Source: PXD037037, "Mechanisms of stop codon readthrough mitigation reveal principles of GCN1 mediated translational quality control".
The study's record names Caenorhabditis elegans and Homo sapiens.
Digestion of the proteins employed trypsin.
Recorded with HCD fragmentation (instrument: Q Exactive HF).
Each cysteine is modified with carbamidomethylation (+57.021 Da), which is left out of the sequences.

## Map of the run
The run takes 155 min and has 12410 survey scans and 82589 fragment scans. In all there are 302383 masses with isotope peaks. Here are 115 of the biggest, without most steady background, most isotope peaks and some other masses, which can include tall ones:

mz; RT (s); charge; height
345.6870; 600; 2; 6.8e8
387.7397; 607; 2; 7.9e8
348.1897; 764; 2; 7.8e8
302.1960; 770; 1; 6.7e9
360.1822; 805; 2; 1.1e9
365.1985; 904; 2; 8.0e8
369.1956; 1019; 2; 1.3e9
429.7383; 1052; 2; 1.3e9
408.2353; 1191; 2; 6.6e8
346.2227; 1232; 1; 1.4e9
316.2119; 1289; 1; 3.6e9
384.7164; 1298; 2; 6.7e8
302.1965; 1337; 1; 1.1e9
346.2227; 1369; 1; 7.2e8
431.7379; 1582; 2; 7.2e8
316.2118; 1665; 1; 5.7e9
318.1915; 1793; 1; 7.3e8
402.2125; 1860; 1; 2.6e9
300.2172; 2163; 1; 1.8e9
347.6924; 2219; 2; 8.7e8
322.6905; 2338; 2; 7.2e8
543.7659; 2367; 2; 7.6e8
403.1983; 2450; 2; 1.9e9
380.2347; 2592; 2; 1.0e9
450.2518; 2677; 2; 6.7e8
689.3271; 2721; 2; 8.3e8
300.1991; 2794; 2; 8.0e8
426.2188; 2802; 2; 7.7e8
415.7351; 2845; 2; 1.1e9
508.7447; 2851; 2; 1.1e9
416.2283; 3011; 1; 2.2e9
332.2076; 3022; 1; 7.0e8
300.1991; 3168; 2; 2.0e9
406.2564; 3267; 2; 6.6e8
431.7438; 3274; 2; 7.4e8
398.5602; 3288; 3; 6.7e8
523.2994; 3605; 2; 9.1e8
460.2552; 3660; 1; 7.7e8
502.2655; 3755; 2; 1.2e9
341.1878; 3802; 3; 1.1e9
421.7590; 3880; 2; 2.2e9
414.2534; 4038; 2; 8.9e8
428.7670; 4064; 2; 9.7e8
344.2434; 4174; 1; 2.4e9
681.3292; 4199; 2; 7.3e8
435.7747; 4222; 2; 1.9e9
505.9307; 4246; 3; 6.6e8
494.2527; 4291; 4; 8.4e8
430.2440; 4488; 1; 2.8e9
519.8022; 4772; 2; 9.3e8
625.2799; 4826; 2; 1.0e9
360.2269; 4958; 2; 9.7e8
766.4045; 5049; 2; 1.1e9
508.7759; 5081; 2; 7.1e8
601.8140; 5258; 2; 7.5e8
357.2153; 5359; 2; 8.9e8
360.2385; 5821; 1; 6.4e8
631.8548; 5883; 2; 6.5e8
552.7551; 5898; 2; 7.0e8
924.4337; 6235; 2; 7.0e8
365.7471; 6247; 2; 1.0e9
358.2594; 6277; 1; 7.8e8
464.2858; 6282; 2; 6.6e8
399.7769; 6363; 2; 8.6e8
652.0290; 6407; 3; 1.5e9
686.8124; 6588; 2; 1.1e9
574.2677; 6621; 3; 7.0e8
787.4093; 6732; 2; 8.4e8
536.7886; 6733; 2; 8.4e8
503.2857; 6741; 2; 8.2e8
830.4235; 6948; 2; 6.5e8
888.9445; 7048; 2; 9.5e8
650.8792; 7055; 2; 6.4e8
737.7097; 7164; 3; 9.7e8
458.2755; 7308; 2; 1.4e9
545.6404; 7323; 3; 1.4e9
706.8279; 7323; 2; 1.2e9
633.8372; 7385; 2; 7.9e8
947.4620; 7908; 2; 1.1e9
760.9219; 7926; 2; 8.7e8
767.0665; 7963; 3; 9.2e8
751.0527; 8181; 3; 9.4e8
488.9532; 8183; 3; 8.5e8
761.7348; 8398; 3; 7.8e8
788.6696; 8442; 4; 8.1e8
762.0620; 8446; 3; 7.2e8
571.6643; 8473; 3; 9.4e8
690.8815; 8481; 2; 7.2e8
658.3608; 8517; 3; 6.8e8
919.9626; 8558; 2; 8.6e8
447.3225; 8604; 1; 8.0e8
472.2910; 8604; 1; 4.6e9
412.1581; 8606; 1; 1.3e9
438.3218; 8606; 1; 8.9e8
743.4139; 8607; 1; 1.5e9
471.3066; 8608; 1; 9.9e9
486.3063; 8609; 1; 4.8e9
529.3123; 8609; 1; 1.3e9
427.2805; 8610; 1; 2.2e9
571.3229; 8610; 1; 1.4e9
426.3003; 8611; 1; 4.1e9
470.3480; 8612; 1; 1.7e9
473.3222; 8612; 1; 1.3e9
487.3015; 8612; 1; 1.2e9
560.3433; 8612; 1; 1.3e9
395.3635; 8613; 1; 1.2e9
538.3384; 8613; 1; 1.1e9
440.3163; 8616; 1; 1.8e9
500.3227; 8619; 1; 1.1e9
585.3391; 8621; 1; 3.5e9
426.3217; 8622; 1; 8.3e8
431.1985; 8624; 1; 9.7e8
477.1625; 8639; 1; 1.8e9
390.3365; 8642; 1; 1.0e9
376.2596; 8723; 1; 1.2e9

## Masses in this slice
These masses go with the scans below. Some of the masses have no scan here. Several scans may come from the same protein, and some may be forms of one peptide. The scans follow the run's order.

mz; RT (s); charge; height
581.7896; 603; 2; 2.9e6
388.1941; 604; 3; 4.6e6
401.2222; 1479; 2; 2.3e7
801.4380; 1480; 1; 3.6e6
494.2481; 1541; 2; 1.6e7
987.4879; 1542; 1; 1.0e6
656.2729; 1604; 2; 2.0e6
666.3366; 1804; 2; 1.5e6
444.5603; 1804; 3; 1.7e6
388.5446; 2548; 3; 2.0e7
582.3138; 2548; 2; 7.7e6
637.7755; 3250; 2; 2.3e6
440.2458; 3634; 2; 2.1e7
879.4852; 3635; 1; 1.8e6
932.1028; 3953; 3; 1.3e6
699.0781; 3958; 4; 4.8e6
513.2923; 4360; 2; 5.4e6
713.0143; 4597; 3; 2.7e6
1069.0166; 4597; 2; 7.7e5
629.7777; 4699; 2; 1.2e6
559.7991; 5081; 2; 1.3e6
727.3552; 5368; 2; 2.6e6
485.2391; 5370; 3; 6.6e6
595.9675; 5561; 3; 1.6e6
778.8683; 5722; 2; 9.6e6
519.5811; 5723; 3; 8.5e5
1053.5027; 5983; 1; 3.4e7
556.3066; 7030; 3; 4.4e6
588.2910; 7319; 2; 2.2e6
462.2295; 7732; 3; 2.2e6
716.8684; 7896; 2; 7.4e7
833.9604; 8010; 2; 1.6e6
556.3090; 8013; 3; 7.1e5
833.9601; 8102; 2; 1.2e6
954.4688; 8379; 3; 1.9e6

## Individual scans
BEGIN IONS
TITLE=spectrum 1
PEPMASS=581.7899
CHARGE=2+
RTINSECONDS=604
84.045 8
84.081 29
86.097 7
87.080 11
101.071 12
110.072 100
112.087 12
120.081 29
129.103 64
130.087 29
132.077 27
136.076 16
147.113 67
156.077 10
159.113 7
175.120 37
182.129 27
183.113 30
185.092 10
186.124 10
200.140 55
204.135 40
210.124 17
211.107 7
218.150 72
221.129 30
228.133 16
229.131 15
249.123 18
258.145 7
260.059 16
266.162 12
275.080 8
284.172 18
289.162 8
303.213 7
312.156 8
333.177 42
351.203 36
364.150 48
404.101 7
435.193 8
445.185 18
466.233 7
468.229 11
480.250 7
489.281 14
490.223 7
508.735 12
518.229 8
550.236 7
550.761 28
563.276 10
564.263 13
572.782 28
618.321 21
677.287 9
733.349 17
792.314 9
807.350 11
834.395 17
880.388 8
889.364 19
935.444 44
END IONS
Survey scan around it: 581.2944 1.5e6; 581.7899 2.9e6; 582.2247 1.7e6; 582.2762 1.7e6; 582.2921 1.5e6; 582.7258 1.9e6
Proposed sequence: QVTTDEGERK
Posterior probability: 99%
Explained peaks: immonium E-H2O 84.045; immonium K-NH3 84.081; a1 101.071; immonium R-NH3 112.087; y1-H2O 129.103; y1-NH3 130.087; y1 147.113; a2 200.140; b2-H2O 210.124; b2-NH3 211.107; b2 228.133; y2 303.213; b3-NH3 312.156; y8++ 468.229; y4 489.281; b9++ 508.735; precursor-H2O++ 572.782; y5 618.321; y6 733.349; y7 834.395; y8 935.444

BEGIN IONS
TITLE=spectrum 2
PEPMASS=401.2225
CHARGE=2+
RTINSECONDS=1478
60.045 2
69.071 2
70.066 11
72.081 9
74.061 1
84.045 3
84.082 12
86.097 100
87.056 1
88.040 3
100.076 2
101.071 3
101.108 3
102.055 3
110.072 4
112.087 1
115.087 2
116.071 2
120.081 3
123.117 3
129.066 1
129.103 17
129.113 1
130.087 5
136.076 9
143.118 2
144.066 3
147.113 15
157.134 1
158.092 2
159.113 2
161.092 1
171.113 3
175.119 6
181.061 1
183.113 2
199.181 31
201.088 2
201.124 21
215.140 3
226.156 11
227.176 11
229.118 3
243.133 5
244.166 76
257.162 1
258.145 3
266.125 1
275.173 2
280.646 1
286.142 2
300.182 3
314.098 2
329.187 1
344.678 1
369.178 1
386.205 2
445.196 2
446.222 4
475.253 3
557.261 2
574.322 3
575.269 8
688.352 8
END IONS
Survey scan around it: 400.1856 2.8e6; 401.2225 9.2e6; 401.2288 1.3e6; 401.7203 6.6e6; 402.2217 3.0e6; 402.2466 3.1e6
Proposed sequence: ILESDPK
Posterior probability: 95%
Explained peaks: immonium S 60.045; immonium P 70.066; immonium E-H2O 84.045; immonium K-NH3 84.082; immonium L/I 86.097; immonium D 88.040; immonium K 101.108; immonium E 102.055; y1-H2O 129.103; y1-NH3 130.087; y1 147.113; a2 199.181; internal-LE-CO 215.140; y2-H2O 226.156; b2 227.176; internal-LE 243.133; y2 244.166; y6++ 344.678; internal-LESD 445.196; y4 446.222; y5-H2O 557.261; y5 575.269; y6 688.352

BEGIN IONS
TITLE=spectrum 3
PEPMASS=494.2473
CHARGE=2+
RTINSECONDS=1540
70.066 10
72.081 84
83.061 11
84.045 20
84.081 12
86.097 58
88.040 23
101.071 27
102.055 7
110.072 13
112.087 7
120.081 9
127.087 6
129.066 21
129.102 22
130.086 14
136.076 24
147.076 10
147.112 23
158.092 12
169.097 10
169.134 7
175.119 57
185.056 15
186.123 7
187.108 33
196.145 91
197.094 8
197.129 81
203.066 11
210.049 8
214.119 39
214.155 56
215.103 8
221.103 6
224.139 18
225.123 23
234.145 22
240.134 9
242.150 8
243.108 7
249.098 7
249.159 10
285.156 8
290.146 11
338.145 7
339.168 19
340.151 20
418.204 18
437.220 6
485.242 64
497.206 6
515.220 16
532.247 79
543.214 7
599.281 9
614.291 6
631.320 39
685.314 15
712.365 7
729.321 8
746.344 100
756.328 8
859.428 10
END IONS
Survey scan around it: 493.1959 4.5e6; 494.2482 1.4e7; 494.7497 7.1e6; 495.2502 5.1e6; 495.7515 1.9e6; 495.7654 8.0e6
Proposed sequence: QIDVNQDR
Posterior probability: 99%
Explained peaks: immonium V 72.081; immonium Q-NH3 84.045; immonium L/I 86.097; immonium D 88.040; a1 101.071; immonium R-NH3 112.087; y1-NH3 158.092; y1 175.119; internal-VN-CO 186.123; internal-DV-CO 187.108; internal-VN 214.119; a2 214.155; internal-DV 215.103; b2-H2O 224.139; b2-NH3 225.123; b2 242.150; internal-NQ 243.108; y2 290.146; b3-H2O 339.168; b3-NH3 340.151; y3 418.204; precursor-H2O++ 485.242; y4-NH3 515.220; y4 532.247; y5-NH3 614.291; y5 631.320; y6-NH3 729.321; y6 746.344; y7 859.428

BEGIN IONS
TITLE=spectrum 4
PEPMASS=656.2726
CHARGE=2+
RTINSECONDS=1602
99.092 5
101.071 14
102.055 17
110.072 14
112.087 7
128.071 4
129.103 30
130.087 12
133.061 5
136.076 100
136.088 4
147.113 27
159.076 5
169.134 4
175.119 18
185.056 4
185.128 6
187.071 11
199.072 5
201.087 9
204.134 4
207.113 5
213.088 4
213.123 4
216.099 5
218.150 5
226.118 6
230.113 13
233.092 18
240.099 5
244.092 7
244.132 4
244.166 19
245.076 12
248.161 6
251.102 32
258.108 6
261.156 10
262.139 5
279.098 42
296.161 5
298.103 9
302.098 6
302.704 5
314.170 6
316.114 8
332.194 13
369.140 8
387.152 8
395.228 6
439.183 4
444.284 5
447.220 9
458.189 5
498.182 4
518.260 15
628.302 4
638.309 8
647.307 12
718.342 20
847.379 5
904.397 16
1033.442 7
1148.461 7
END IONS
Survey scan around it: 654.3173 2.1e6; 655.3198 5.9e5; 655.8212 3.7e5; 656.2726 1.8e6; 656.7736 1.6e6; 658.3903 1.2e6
Proposed sequence: YDEGEAEADANK
Posterior probability: 99%
Explained peaks: immonium E 102.055; y1-H2O 129.103; y1-NH3 130.087; immonium Y 136.076; y1 147.113; internal-EG-CO 159.076; internal-EG 187.071; internal-EA 201.087; internal-GEA-H2O 240.099; y2-NH3 244.132; internal-DE 245.076; a2 251.102; internal-GEA 258.108; y2 261.156; b2 279.098; internal-EGE-H2O 298.103; internal-DEG 302.098; internal-EGE 316.114; y3 332.194; internal-EGEA 387.152; y4 447.220; y5 518.260; y6 647.307; y7 718.342; y8 847.379; y9 904.397; y10 1033.442; y11 1148.461

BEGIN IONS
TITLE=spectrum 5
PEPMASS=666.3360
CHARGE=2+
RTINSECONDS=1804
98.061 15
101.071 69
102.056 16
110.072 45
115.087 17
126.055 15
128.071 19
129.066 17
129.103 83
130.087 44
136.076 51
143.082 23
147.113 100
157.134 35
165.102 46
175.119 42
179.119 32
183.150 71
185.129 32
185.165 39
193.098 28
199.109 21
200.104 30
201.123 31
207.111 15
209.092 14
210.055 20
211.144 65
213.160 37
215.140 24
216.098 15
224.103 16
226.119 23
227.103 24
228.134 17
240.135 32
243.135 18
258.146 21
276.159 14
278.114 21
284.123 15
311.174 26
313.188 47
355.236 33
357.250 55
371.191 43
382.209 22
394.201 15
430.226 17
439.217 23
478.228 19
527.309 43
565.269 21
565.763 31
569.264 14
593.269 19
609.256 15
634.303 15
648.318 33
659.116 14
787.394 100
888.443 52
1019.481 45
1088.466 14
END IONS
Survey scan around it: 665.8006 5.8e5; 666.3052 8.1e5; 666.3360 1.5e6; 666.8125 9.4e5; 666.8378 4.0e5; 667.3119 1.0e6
Proposed sequence: LAQMTPEEREK
Posterior probability: 99%
Explained peaks: immonium Q 101.071; immonium E 102.056; y1-H2O 129.103; y1-NH3 130.087; y1 147.113; a2 157.134; b2 185.129; y2-H2O 258.146; y2 276.159; b3 313.188; y6++ 394.201; y9-H2O++ 565.269; y9-NH3++ 565.763; y6 787.394; y7 888.443; y8 1019.481

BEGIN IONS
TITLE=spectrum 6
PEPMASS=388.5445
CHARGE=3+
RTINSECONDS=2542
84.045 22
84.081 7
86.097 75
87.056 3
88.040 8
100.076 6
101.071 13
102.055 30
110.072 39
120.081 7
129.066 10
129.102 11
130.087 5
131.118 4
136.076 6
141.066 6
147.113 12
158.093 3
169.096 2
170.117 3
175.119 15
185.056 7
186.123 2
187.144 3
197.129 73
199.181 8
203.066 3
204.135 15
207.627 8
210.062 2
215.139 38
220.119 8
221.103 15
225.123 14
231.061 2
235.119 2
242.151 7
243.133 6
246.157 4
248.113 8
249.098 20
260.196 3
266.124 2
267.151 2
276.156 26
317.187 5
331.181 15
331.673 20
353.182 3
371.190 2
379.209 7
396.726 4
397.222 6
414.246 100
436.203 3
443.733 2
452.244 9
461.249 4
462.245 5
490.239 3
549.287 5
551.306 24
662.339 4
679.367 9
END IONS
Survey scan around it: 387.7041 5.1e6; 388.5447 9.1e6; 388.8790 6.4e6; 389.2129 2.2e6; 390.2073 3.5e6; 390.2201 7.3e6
Proposed sequence: ELEIQHPAAR
Posterior probability: 99%
Explained peaks: immonium E-H2O 84.045; immonium L/I 86.097; immonium Q 101.071; a1 102.055; immonium H 110.072; y1-NH3 158.093; internal-PA 169.096; y1 175.119; y4++ 207.627; a2 215.139; b2-H2O 225.123; internal-HP 235.119; internal-IQ 242.151; b2 243.133; y2 246.157; internal-QH 266.124; y5++ 276.156; y6-NH3++ 331.673; internal-EIQ-H2O 353.182; internal-EIQ 371.190; internal-IQH 379.209; y7++ 396.726; y4-NH3 397.222; y4 414.246; y8-H2O++ 452.244; y8++ 461.249; y5 551.306; y6-NH3 662.339; y6 679.367

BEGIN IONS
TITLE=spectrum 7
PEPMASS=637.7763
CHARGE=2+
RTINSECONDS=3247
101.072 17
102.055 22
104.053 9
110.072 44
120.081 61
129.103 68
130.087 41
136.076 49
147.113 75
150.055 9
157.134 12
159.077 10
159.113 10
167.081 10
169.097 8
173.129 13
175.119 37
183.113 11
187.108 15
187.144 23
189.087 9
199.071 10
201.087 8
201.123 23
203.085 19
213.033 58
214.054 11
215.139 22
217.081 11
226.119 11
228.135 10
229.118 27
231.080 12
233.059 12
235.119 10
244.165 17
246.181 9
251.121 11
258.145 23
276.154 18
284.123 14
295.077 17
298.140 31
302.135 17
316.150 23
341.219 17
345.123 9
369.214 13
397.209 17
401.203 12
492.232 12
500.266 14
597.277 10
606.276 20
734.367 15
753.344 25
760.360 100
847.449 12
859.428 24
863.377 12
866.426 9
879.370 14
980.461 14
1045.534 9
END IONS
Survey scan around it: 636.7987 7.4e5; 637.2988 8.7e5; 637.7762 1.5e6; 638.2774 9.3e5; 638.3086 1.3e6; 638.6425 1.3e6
Proposed sequence: M[Oxidation]M[Oxidation]NLFNSEEK
Posterior probability: 99%
Explained peaks: immonium E 102.055; immonium M 104.053; immonium F 120.081; y1-H2O 129.103; y1-NH3 130.087; y1 147.113; b2-CH4SO 231.080; y2-H2O 258.145; y2 276.154; b2 295.077; b3-CH4SO 345.123; y4 492.232; y5 606.276; y6 753.344; y7 866.426; y8 980.461

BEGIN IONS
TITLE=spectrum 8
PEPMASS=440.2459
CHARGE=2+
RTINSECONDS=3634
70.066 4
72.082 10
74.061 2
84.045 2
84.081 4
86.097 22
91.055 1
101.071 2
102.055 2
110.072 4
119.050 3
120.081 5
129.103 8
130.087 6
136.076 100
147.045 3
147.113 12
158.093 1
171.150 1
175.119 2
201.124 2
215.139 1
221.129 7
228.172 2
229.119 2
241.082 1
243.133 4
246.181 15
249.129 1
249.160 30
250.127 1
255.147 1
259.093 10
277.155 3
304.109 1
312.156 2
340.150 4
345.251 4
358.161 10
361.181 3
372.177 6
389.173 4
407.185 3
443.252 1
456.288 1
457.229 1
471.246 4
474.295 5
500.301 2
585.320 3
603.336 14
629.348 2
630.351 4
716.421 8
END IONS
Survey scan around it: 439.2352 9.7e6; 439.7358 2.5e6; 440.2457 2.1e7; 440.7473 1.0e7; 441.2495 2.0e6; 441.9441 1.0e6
Proposed sequence: YLEEVVK
Posterior probability: 99%
Explained peaks: immonium V 72.082; immonium E-H2O 84.045; immonium K-NH3 84.081; immonium L/I 86.097; immonium E 102.055; y1-H2O 129.103; y1-NH3 130.087; immonium Y 136.076; y1 147.113; internal-EV-CO 201.124; internal-LE-CO 215.139; y2-H2O 228.172; internal-EV 229.119; internal-EE-H2O 241.082; internal-LE 243.133; y2 246.181; a2 249.160; internal-EE 259.093; b2 277.155; internal-EEV-H2O 340.150; y3 345.251; internal-EEV 358.161; internal-LEE 372.177; y4-H2O 456.288; internal-EEVV 457.229; internal-LEEV 471.246; y4 474.295; y5-H2O 585.320; y5 603.336; y6 716.421

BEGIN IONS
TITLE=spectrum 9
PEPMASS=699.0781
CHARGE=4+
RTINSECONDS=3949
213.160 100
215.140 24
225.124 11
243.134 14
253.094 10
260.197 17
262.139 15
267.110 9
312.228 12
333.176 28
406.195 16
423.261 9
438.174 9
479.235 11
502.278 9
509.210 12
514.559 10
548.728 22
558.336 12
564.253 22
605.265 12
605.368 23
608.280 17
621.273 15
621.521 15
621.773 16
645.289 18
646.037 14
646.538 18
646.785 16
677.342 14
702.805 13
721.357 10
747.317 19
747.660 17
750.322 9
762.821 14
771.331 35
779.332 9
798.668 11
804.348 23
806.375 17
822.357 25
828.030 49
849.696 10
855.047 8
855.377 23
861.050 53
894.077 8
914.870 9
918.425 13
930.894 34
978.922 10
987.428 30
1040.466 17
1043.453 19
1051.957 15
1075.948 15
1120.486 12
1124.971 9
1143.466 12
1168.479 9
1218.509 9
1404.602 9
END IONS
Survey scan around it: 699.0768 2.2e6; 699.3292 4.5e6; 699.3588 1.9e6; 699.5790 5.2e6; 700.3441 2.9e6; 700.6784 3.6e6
Proposed sequence: LVVAGNHELGFDHDENQGERQDADK
Posterior probability: 99%
Explained peaks: b2 213.160; internal-EL-CO 215.140; internal-EL-H2O 225.124; internal-EL 243.134; internal-DH 253.094; y2 262.139; internal-HE 267.110; b3 312.228; y3 333.176; internal-GNHE 438.174; y13+++ 514.559; y22++++ 621.273; y22++++ isotope 621.521; y22++++ 2nd isotope 621.773; y11++ 645.289; y23++++ 646.037; y12++ 702.805; y19+++ 747.317; y13-NH3++ 762.821; y13++ 771.331; y21+++ 804.348; y22+++ 828.030; y23+++ 861.050; y24+++ 894.077; y8 918.425; y16++ 930.894; y17-NH3++ 978.922; y17++ 987.428; y18-NH3++ 1043.453; y18++ 1051.957; y19++ 1120.486; y12 1404.602

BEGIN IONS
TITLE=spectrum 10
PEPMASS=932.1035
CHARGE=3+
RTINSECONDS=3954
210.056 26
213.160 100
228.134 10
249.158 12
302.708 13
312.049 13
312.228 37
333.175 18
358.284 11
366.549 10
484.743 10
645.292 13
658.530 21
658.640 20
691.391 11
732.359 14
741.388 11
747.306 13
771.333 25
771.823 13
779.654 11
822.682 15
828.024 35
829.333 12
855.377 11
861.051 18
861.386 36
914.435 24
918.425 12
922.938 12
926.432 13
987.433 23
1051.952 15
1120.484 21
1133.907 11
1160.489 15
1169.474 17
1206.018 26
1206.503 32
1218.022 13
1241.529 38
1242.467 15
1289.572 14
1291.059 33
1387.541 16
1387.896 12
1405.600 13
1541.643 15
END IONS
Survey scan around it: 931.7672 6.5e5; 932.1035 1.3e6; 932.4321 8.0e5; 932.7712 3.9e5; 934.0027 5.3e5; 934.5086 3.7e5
Proposed sequence: LVVAGNHELGFDHDENQGERQDADK via the M+1 peak
Posterior probability: 90%
Explained peaks: b2 213.160; internal-VAG 228.134; b3 312.228; y3 333.175; y11++ 645.292; b7 691.391; y6 732.359; y13++ 771.333; y22+++ 828.024; y23+++ 861.051; y23+++ isotope 861.386; y8 918.425; y17++ 987.433; y18++ 1051.952; y19++ 1120.484; y21++ 1206.018; y22++ 1241.529; y11 1289.572; y23++ 1291.059; y13 1541.643

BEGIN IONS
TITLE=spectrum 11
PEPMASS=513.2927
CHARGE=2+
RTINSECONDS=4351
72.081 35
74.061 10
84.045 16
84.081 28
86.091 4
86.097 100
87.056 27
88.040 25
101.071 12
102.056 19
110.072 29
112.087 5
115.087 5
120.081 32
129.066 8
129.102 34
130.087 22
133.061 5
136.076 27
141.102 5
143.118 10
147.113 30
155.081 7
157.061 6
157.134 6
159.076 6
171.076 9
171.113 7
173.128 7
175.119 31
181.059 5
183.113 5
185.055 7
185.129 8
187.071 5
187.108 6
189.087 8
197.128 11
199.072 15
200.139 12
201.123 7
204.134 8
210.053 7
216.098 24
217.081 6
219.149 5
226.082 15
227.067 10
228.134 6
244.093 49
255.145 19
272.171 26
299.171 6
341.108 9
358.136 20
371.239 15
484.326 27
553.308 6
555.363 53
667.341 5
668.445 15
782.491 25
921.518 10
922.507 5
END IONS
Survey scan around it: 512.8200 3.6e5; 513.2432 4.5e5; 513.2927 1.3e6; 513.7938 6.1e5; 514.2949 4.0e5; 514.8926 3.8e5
Proposed sequence: NENIAIVPR
Posterior probability: 99%
Explained peaks: immonium V 72.081; immonium E-H2O 84.045; immonium L/I 86.097; a1 87.056; immonium E 102.056; immonium R-NH3 112.087; internal-IA-CO 157.134; y1 175.119; internal-IA 185.129; internal-VP 197.128; internal-NI-CO 200.139; a2 216.098; b2-H2O 226.082; b2-NH3 227.067; internal-NI 228.134; b2 244.093; y2-NH3 255.145; y2 272.171; internal-NIA 299.171; b3-NH3 341.108; b3 358.136; y3 371.239; y4 484.326; y5 555.363; y6 668.445; y7 782.491

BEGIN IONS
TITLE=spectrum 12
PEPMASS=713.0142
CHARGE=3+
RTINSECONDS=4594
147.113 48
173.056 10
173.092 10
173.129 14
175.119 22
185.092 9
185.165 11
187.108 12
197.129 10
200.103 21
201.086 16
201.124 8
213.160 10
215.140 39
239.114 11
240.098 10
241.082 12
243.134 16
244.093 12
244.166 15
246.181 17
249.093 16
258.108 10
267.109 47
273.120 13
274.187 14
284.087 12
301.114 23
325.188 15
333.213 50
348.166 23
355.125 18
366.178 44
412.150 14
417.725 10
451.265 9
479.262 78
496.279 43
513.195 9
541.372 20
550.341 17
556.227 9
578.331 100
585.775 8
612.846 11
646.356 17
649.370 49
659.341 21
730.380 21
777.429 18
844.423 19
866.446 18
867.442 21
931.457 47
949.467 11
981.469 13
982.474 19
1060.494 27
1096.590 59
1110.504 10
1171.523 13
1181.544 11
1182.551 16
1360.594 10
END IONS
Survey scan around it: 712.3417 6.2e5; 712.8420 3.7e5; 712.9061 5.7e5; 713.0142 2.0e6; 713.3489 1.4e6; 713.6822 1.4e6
Proposed sequence: HEVLVAQGDQESNAYYSVK
Posterior probability: 99%
Explained peaks: y1 147.113; internal-GD 173.056; internal-VL-CO 185.165; internal-SV 187.108; internal-AQ 200.103; internal-VL 213.160; a2 239.114; internal-QE-H2O 240.098; internal-DQ 244.093; y2 246.181; internal-QE 258.108; b2 267.109; internal-SNA 273.120; internal-QGD 301.114; b6++ 325.188; y3 333.213; b3-H2O 348.166; b3 366.178; b8++ 417.725; a4 451.265; b4 479.262; y4 496.279; b5 578.331; y10-H2O++ 585.775; b6 649.370; y5 659.341; y6 730.380; b7 777.429; y7 844.423; y8 931.457; b9 949.467; y9 1060.494; y10-NH3 1171.523; y12 1360.594
Likely co-fragmented peptide: ELAEDGYSGVEVR (2+, m/z 712.34): y1 175.119; b2 243.134; y2 274.187; y6 646.356; y9 981.469; y10 1110.504; y11 1181.544

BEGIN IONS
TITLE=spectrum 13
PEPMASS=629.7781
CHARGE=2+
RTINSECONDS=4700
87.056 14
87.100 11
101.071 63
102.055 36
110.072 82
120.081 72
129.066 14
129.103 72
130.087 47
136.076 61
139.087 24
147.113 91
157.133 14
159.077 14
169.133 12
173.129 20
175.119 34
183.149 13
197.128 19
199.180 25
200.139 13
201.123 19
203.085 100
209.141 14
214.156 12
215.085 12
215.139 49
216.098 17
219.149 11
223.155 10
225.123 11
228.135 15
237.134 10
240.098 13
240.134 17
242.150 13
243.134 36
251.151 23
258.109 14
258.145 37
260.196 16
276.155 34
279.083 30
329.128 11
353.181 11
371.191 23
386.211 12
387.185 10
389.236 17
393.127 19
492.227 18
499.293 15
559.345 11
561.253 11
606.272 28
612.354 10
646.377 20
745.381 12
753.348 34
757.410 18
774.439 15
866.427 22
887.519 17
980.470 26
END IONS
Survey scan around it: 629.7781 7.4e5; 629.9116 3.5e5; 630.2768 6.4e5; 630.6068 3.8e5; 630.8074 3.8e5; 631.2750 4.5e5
Relative to scan 7, this peptide measures about 16.00 Da lighter. Shared peaks include that scan's y1, y2, y4, y5, y6, y7 and y8. Shifted by that mass: scan 7's b2 to 279.083.
Proposed sequence: M[Oxidation]MNLFNSEEK
Posterior probability: 70%
Could also be: MM[Oxidation]NLFNSEEK (30%)
Localization is not certain.
Explained peaks (first sequence): immonium N 87.056; immonium E 102.055; immonium F 120.081; y1-H2O 129.103; y1-NH3 130.087; y1 147.113; b2-CH4SO 215.085; y2-H2O 258.145; y2 276.155; b2 279.083; b3-CH4SO 329.128; y3-H2O 387.185; b3 393.127; y4 492.227; y5 606.272; y6 753.348; y7 866.427; y8 980.470

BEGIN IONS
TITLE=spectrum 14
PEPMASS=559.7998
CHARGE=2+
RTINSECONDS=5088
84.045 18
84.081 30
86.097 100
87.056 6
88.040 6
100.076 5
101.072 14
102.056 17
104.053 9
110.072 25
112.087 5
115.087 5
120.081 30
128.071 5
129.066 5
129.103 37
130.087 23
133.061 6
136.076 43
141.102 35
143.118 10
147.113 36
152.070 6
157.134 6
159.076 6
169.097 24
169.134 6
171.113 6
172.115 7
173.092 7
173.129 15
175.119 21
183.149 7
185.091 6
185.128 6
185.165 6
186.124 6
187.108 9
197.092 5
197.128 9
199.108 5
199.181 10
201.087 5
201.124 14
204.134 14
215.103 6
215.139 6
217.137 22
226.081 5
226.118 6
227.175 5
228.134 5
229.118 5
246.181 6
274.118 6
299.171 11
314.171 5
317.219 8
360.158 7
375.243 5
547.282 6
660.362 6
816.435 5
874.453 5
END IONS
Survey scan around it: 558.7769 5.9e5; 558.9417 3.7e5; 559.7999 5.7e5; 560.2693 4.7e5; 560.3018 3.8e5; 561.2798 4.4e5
Proposed sequence: MIDVLAANSGK
Posterior probability: 99%
Explained peaks: immonium K-NH3 84.081; immonium L/I 86.097; immonium N 87.056; immonium D 88.040; immonium M 104.053; y1-H2O 129.103; y1-NH3 130.087; y1 147.113; y2-H2O 186.124; y2-NH3 187.108; y2 204.134; a2 217.137; b3 360.158; y6 547.282; y7 660.362; y9 874.453

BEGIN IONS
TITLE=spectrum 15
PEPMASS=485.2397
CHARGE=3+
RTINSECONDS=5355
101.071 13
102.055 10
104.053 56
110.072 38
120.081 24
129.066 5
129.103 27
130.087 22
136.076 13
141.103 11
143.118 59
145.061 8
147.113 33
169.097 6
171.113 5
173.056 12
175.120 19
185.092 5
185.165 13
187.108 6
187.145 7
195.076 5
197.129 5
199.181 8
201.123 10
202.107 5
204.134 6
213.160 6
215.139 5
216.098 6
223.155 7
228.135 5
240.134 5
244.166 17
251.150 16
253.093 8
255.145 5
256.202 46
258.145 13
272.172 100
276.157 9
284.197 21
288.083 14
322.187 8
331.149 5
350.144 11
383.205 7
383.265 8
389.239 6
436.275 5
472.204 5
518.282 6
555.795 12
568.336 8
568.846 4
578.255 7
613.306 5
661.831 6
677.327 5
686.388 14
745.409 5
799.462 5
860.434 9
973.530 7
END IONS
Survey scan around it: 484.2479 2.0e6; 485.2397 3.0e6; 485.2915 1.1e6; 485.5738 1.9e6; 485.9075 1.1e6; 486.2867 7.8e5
Proposed sequence: MPDHLDVQELEK
Posterior probability: 99%
Explained peaks: immonium Q 101.071; immonium E 102.055; immonium M 104.053; immonium H 110.072; y1-H2O 129.103; y1-NH3 130.087; y1 147.113; y2-H2O 258.145; y2 276.157; internal-PDH 350.144; y3 389.239; internal-DVQE 472.204; y4 518.282; y9++ 555.795; internal-PDHLD 578.255; y10++ 613.306; y11++ 661.831; internal-PDHLDV 677.327; y6 745.409; y7 860.434; y8 973.530

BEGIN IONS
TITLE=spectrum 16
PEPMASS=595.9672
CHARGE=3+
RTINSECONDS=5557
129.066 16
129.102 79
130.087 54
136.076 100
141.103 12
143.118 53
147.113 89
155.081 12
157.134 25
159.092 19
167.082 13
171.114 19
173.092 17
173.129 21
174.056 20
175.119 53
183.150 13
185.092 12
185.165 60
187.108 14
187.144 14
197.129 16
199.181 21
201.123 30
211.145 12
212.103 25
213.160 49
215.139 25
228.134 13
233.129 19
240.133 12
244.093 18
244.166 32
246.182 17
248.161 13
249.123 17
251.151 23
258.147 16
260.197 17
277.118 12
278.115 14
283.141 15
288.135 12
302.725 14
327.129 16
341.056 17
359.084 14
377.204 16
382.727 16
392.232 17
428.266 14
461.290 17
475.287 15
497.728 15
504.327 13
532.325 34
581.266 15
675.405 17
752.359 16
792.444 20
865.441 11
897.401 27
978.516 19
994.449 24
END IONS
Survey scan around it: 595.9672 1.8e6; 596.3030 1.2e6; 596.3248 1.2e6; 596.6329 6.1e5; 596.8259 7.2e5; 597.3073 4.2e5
Proposed sequence: APLHLPYPNDQYTEK
Posterior probability: 90%
Explained peaks: y1-H2O 129.102; y1-NH3 130.087; immonium Y 136.076; a2 141.103; y1 147.113; y2-H2O 258.147; internal-PND 327.129; y3 377.204; internal-PLHL 461.290; y8++ 497.728; a5 504.327; b5 532.325; b7 792.444; y7 897.401; y8 994.449

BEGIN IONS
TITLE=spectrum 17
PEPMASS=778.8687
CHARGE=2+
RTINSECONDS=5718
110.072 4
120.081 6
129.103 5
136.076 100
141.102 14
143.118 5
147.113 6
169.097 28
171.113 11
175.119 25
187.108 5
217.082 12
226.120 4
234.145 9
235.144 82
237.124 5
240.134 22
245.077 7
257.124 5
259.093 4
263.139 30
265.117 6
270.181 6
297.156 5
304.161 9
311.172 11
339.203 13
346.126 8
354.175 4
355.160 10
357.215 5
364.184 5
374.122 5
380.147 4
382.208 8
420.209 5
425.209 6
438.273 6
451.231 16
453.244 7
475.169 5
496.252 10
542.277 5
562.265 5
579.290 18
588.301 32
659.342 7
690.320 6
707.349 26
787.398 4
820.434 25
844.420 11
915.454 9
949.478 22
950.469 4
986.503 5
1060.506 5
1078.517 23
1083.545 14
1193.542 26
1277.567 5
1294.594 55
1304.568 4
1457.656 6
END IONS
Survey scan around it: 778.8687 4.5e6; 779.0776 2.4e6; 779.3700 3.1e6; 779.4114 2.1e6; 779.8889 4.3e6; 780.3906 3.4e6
Proposed sequence: VYTDEELQQFER
Posterior probability: 99%
Explained peaks: immonium F 120.081; immonium Y 136.076; y1 175.119; internal-TD 217.082; a2 235.144; internal-YT-CO 237.124; internal-DE 245.077; internal-QQ 257.124; internal-EE 259.093; b2 263.139; internal-YT 265.117; y2 304.161; internal-TDE 346.126; b3 364.184; internal-DEE 374.122; internal-YTD 380.147; y3 451.231; internal-TDEE 475.169; y4-NH3 562.265; y4 579.290; y5-NH3 690.320; y5 707.349; y6 820.434; y7 949.478; y8-H2O 1060.506; y8 1078.517; y9 1193.542; y10-NH3 1277.567; y10 1294.594; y11 1457.656

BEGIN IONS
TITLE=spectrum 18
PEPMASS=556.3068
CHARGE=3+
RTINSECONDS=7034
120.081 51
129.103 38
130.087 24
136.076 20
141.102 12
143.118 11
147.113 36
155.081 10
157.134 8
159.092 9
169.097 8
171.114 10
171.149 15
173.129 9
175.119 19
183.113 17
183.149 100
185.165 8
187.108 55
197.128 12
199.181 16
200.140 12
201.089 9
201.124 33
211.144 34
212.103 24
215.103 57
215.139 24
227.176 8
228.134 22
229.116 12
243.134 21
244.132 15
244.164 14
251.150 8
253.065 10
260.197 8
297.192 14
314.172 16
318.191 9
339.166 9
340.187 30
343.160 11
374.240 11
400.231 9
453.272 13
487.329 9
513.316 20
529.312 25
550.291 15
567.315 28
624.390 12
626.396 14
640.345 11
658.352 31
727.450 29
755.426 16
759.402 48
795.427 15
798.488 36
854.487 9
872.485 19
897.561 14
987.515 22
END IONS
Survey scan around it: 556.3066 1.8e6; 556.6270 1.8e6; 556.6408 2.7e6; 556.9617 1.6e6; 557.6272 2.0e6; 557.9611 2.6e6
Proposed sequence: PLELNIDLTEERPK
Posterior probability: 99%
Explained peaks: y1-H2O 129.103; y1-NH3 130.087; y1 147.113; a2 183.149; b2 211.144; y2 244.164; b3 340.187; internal-NID 343.160; b4 453.272; y4 529.312; b5 567.315; y5-H2O 640.345; y5 658.352; y6 759.402; b7 795.427; y7 872.485; y8 987.515

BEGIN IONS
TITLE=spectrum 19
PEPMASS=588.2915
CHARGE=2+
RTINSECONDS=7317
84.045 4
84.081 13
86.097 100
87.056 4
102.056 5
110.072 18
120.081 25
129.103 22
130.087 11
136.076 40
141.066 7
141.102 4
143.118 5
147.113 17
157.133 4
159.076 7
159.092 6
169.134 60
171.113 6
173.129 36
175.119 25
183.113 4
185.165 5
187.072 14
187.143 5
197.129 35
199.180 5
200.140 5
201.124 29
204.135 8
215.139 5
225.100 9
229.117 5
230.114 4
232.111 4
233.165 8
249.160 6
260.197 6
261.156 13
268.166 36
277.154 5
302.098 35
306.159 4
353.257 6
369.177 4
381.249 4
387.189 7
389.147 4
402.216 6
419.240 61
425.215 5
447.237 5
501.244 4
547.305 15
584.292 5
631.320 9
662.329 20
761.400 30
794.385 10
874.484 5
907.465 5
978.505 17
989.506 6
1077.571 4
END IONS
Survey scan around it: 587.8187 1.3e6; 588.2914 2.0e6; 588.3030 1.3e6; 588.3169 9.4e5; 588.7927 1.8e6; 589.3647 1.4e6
Proposed sequence: ADDIVDQLMR
Posterior probability: 99%
Explained peaks: immonium Q-NH3 84.045; immonium L/I 86.097; a2 159.076; y1 175.119; b2 187.072; b3 302.098; y2 306.159; y3-NH3 402.216; y3 419.240; y4 547.305; y5 662.329; y6 761.400; y7 874.484; y8 989.506

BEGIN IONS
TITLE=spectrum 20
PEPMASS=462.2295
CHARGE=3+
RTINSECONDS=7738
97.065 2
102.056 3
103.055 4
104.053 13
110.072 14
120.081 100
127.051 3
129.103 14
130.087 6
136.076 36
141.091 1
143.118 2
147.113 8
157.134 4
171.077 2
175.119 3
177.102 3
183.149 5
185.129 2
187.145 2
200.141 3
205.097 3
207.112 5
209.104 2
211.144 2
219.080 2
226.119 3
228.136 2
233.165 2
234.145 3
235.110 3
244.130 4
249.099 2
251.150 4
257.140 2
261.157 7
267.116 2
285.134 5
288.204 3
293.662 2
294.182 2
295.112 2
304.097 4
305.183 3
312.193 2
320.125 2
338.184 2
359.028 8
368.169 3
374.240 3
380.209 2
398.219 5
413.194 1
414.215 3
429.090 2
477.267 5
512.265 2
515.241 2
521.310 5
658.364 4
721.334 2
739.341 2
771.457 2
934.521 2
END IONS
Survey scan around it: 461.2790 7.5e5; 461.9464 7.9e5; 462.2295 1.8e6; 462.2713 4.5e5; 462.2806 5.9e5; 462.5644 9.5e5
Proposed sequence: FGDMYLHFLNK
Posterior probability: 99%
Explained peaks: immonium M 104.053; immonium H 110.072; immonium F 120.081; y1-H2O 129.103; y1-NH3 130.087; immonium Y 136.076; y1 147.113; a2 177.102; internal-LN-CO 200.141; b2 205.097; internal-LN 228.136; y2-NH3 244.130; internal-LH 251.150; internal-HF-CO 257.140; y2 261.157; internal-MY-CO 267.116; internal-HF 285.134; internal-MY 295.112; internal-GDM 304.097; b3 320.125; y3 374.240; internal-LHF 398.219; internal-YLH 414.215; internal-HFLN 512.265; y4 521.310; y5 658.364; y6 771.457; y7 934.521

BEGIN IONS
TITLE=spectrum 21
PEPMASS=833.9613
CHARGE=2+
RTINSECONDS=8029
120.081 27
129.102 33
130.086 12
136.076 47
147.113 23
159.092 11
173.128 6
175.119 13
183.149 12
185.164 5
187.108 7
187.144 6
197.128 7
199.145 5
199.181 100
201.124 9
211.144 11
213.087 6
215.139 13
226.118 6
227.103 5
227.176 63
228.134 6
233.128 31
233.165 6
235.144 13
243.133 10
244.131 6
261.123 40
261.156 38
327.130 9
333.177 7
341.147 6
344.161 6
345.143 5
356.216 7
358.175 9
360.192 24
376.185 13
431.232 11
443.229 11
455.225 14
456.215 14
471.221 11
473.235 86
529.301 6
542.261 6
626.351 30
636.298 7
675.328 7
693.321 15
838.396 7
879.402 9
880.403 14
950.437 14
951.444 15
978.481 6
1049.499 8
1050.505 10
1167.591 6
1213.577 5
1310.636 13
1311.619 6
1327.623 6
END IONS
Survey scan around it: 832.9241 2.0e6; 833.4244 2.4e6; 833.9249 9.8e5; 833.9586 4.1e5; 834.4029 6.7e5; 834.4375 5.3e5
Proposed sequence: LPLM[Oxidation]QSIELPPVGEK
Posterior probability: 90%
Explained peaks: y1-H2O 129.102; y1-NH3 130.086; y1 147.113; a2 183.149; b2 211.144; y3 333.177; y5 529.301; y6 626.351

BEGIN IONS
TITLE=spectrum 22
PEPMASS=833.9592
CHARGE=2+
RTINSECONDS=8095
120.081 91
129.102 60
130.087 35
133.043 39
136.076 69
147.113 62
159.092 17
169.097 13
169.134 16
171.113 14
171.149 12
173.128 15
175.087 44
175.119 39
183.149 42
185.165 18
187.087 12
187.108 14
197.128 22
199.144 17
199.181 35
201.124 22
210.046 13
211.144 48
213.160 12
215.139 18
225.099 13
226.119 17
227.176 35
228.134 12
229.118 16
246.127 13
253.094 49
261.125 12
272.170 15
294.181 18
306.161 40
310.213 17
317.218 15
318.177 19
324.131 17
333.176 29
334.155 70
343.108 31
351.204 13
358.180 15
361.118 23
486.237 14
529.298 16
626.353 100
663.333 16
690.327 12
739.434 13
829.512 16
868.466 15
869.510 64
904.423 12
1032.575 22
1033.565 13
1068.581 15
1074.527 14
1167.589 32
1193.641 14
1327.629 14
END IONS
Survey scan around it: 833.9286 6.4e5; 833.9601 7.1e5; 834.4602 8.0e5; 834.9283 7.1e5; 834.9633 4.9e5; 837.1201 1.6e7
The same precursor as scan 21. Shared peaks include scan 21's b2, y1, y3, y5 and y6.
Proposed sequence: LPLM[Oxidation]QSIELPPVGEK
Posterior probability: 99%
Explained peaks: y1-H2O 129.102; y1-NH3 130.087; y1 147.113; a2 183.149; b2 211.144; internal-PPV 294.181; y3 333.176; internal-PPVG 351.204; internal-PLM[Oxidation] 358.180; internal-PLM[Oxidation]Q 486.237; y5 529.298; y6 626.353; y12-H2O++ 663.333; y7 739.434; y8 868.466; y10 1068.581

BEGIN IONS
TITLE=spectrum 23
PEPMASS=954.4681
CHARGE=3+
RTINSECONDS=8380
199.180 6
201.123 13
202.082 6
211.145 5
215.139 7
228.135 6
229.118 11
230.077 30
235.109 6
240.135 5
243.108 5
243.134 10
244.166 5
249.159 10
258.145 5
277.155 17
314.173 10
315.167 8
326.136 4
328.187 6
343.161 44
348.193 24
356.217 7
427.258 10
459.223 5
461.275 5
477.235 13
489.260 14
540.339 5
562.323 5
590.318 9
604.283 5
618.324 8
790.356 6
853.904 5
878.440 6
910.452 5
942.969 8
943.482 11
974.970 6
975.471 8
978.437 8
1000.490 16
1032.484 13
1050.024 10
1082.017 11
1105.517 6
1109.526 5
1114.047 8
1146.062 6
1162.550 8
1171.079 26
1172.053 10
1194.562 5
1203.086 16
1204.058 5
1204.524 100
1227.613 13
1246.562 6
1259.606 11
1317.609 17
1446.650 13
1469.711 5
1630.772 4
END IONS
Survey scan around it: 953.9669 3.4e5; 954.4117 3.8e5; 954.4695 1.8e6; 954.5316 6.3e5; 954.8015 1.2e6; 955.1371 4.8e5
Proposed sequence: NDLINQVDELNSENM[Oxidation]ILRDENLSR via the M+1 peak
Posterior probability: 90%
Explained peaks: a2 202.082; b2 230.077; a3 315.167; b3-NH3 326.136; b3 343.161; y5 618.324; y14++ 853.904; y15++ 910.452; y16-CH4SO++ 942.969; y16++ 974.970; y16++ isotope 975.471; y17-CH4SO++ 1000.490; y17++ 1032.484; y18-CH4SO++ 1050.024; y18++ 1082.017; y19-CH4SO++ 1114.047; y19++ 1146.062; y20-CH4SO++ 1171.079; y20-NH3++ 1194.562; y20++ 1203.086; y21-CH4SO++ 1227.613; y21++ 1259.606

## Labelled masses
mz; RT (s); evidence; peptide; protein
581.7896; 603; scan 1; QVTTDEGERK; rab-6.2
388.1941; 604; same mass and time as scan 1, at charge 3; QVTTDEGERK; rab-6.2
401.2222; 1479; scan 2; ILESDPK; nucb-1
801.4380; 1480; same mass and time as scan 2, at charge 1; ILESDPK; nucb-1
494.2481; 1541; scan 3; QIDVNQDR; nucb-1
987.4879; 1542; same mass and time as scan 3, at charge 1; QIDVNQDR; nucb-1
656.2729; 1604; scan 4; YDEGEAEADANK; ddx-46
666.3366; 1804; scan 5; LAQMTPEEREK; nucb-1
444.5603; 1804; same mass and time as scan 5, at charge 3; LAQMTPEEREK; nucb-1
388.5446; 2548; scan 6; ELEIQHPAAR; cct-8
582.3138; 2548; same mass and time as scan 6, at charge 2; ELEIQHPAAR; cct-8
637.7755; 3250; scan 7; M[Oxidation]M[Oxidation]NLFNSEEK; pho-8
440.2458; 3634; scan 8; YLEEVVK; nucb-1
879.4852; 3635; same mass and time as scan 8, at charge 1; YLEEVVK; nucb-1
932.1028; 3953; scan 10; LVVAGNHELGFDHDENQGERQDADK via the M+1 peak; K07C11.7
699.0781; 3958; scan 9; LVVAGNHELGFDHDENQGERQDADK; K07C11.7
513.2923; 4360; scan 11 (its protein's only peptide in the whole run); NENIAIVPR; chil-10 (rests on one peptide)
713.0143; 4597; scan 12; HEVLVAQGDQESNAYYSVK; pho-8
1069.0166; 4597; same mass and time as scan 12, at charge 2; HEVLVAQGDQESNAYYSVK; pho-8
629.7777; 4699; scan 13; M[Oxidation]MNLFNSEEK (site uncertain); pho-8
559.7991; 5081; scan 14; MIDVLAANSGK; ddx-46
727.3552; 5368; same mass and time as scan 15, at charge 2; MPDHLDVQELEK; nucb-1
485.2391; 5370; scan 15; MPDHLDVQELEK; nucb-1
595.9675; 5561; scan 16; APLHLPYPNDQYTEK; pho-8
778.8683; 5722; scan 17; VYTDEELQQFER; nucb-1
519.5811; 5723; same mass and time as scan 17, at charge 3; VYTDEELQQFER; nucb-1
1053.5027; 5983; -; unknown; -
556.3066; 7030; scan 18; PLELNIDLTEERPK; ivns-1
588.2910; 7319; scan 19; ADDIVDQLMR; ddx-46
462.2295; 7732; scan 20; FGDMYLHFLNK; cct-8
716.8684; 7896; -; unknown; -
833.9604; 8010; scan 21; LPLM[Oxidation]QSIELPPVGEK; Protein kinase domain-containing protein (Q20643)
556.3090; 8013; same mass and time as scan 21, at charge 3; LPLM[Oxidation]QSIELPPVGEK; Protein kinase domain-containing protein (Q20643)
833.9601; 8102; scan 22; LPLM[Oxidation]QSIELPPVGEK; Protein kinase domain-containing protein (Q20643)
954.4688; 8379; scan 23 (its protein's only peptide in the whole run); NDLINQVDELNSENM[Oxidation]ILRDENLSR via the M+1 peak; unc-16 (rests on one peptide)

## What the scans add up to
- Scans 2, 3, 5, 8, 15 and 17: 6 peptides of NUCleoBindin homolog (nucb-1, Q8MQ51). These scans cover residues 74-87, 150-161, 204-214, 316-323 and 355-366 of its 467 residues.
- Scans 4, 14 and 19: 3 peptides of RNA helicase (ddx-46, Q965K2). These scans cover residues 438-448, 564-573 and 715-726 of its 970 residues.
- Scans 6 and 20: 2 peptides of T-complex protein 1 subunit theta (cct-8, Q9N358). These scans cover residues 74-83 and 297-307 of its 548 residues.
- Scans 7, 12, 13 and 16: 3 peptides of Intestinal acid PHOsphatase (pho-8, P90949). These scans cover residues 35-49, 155-173 and 241-250 of its 402 residues.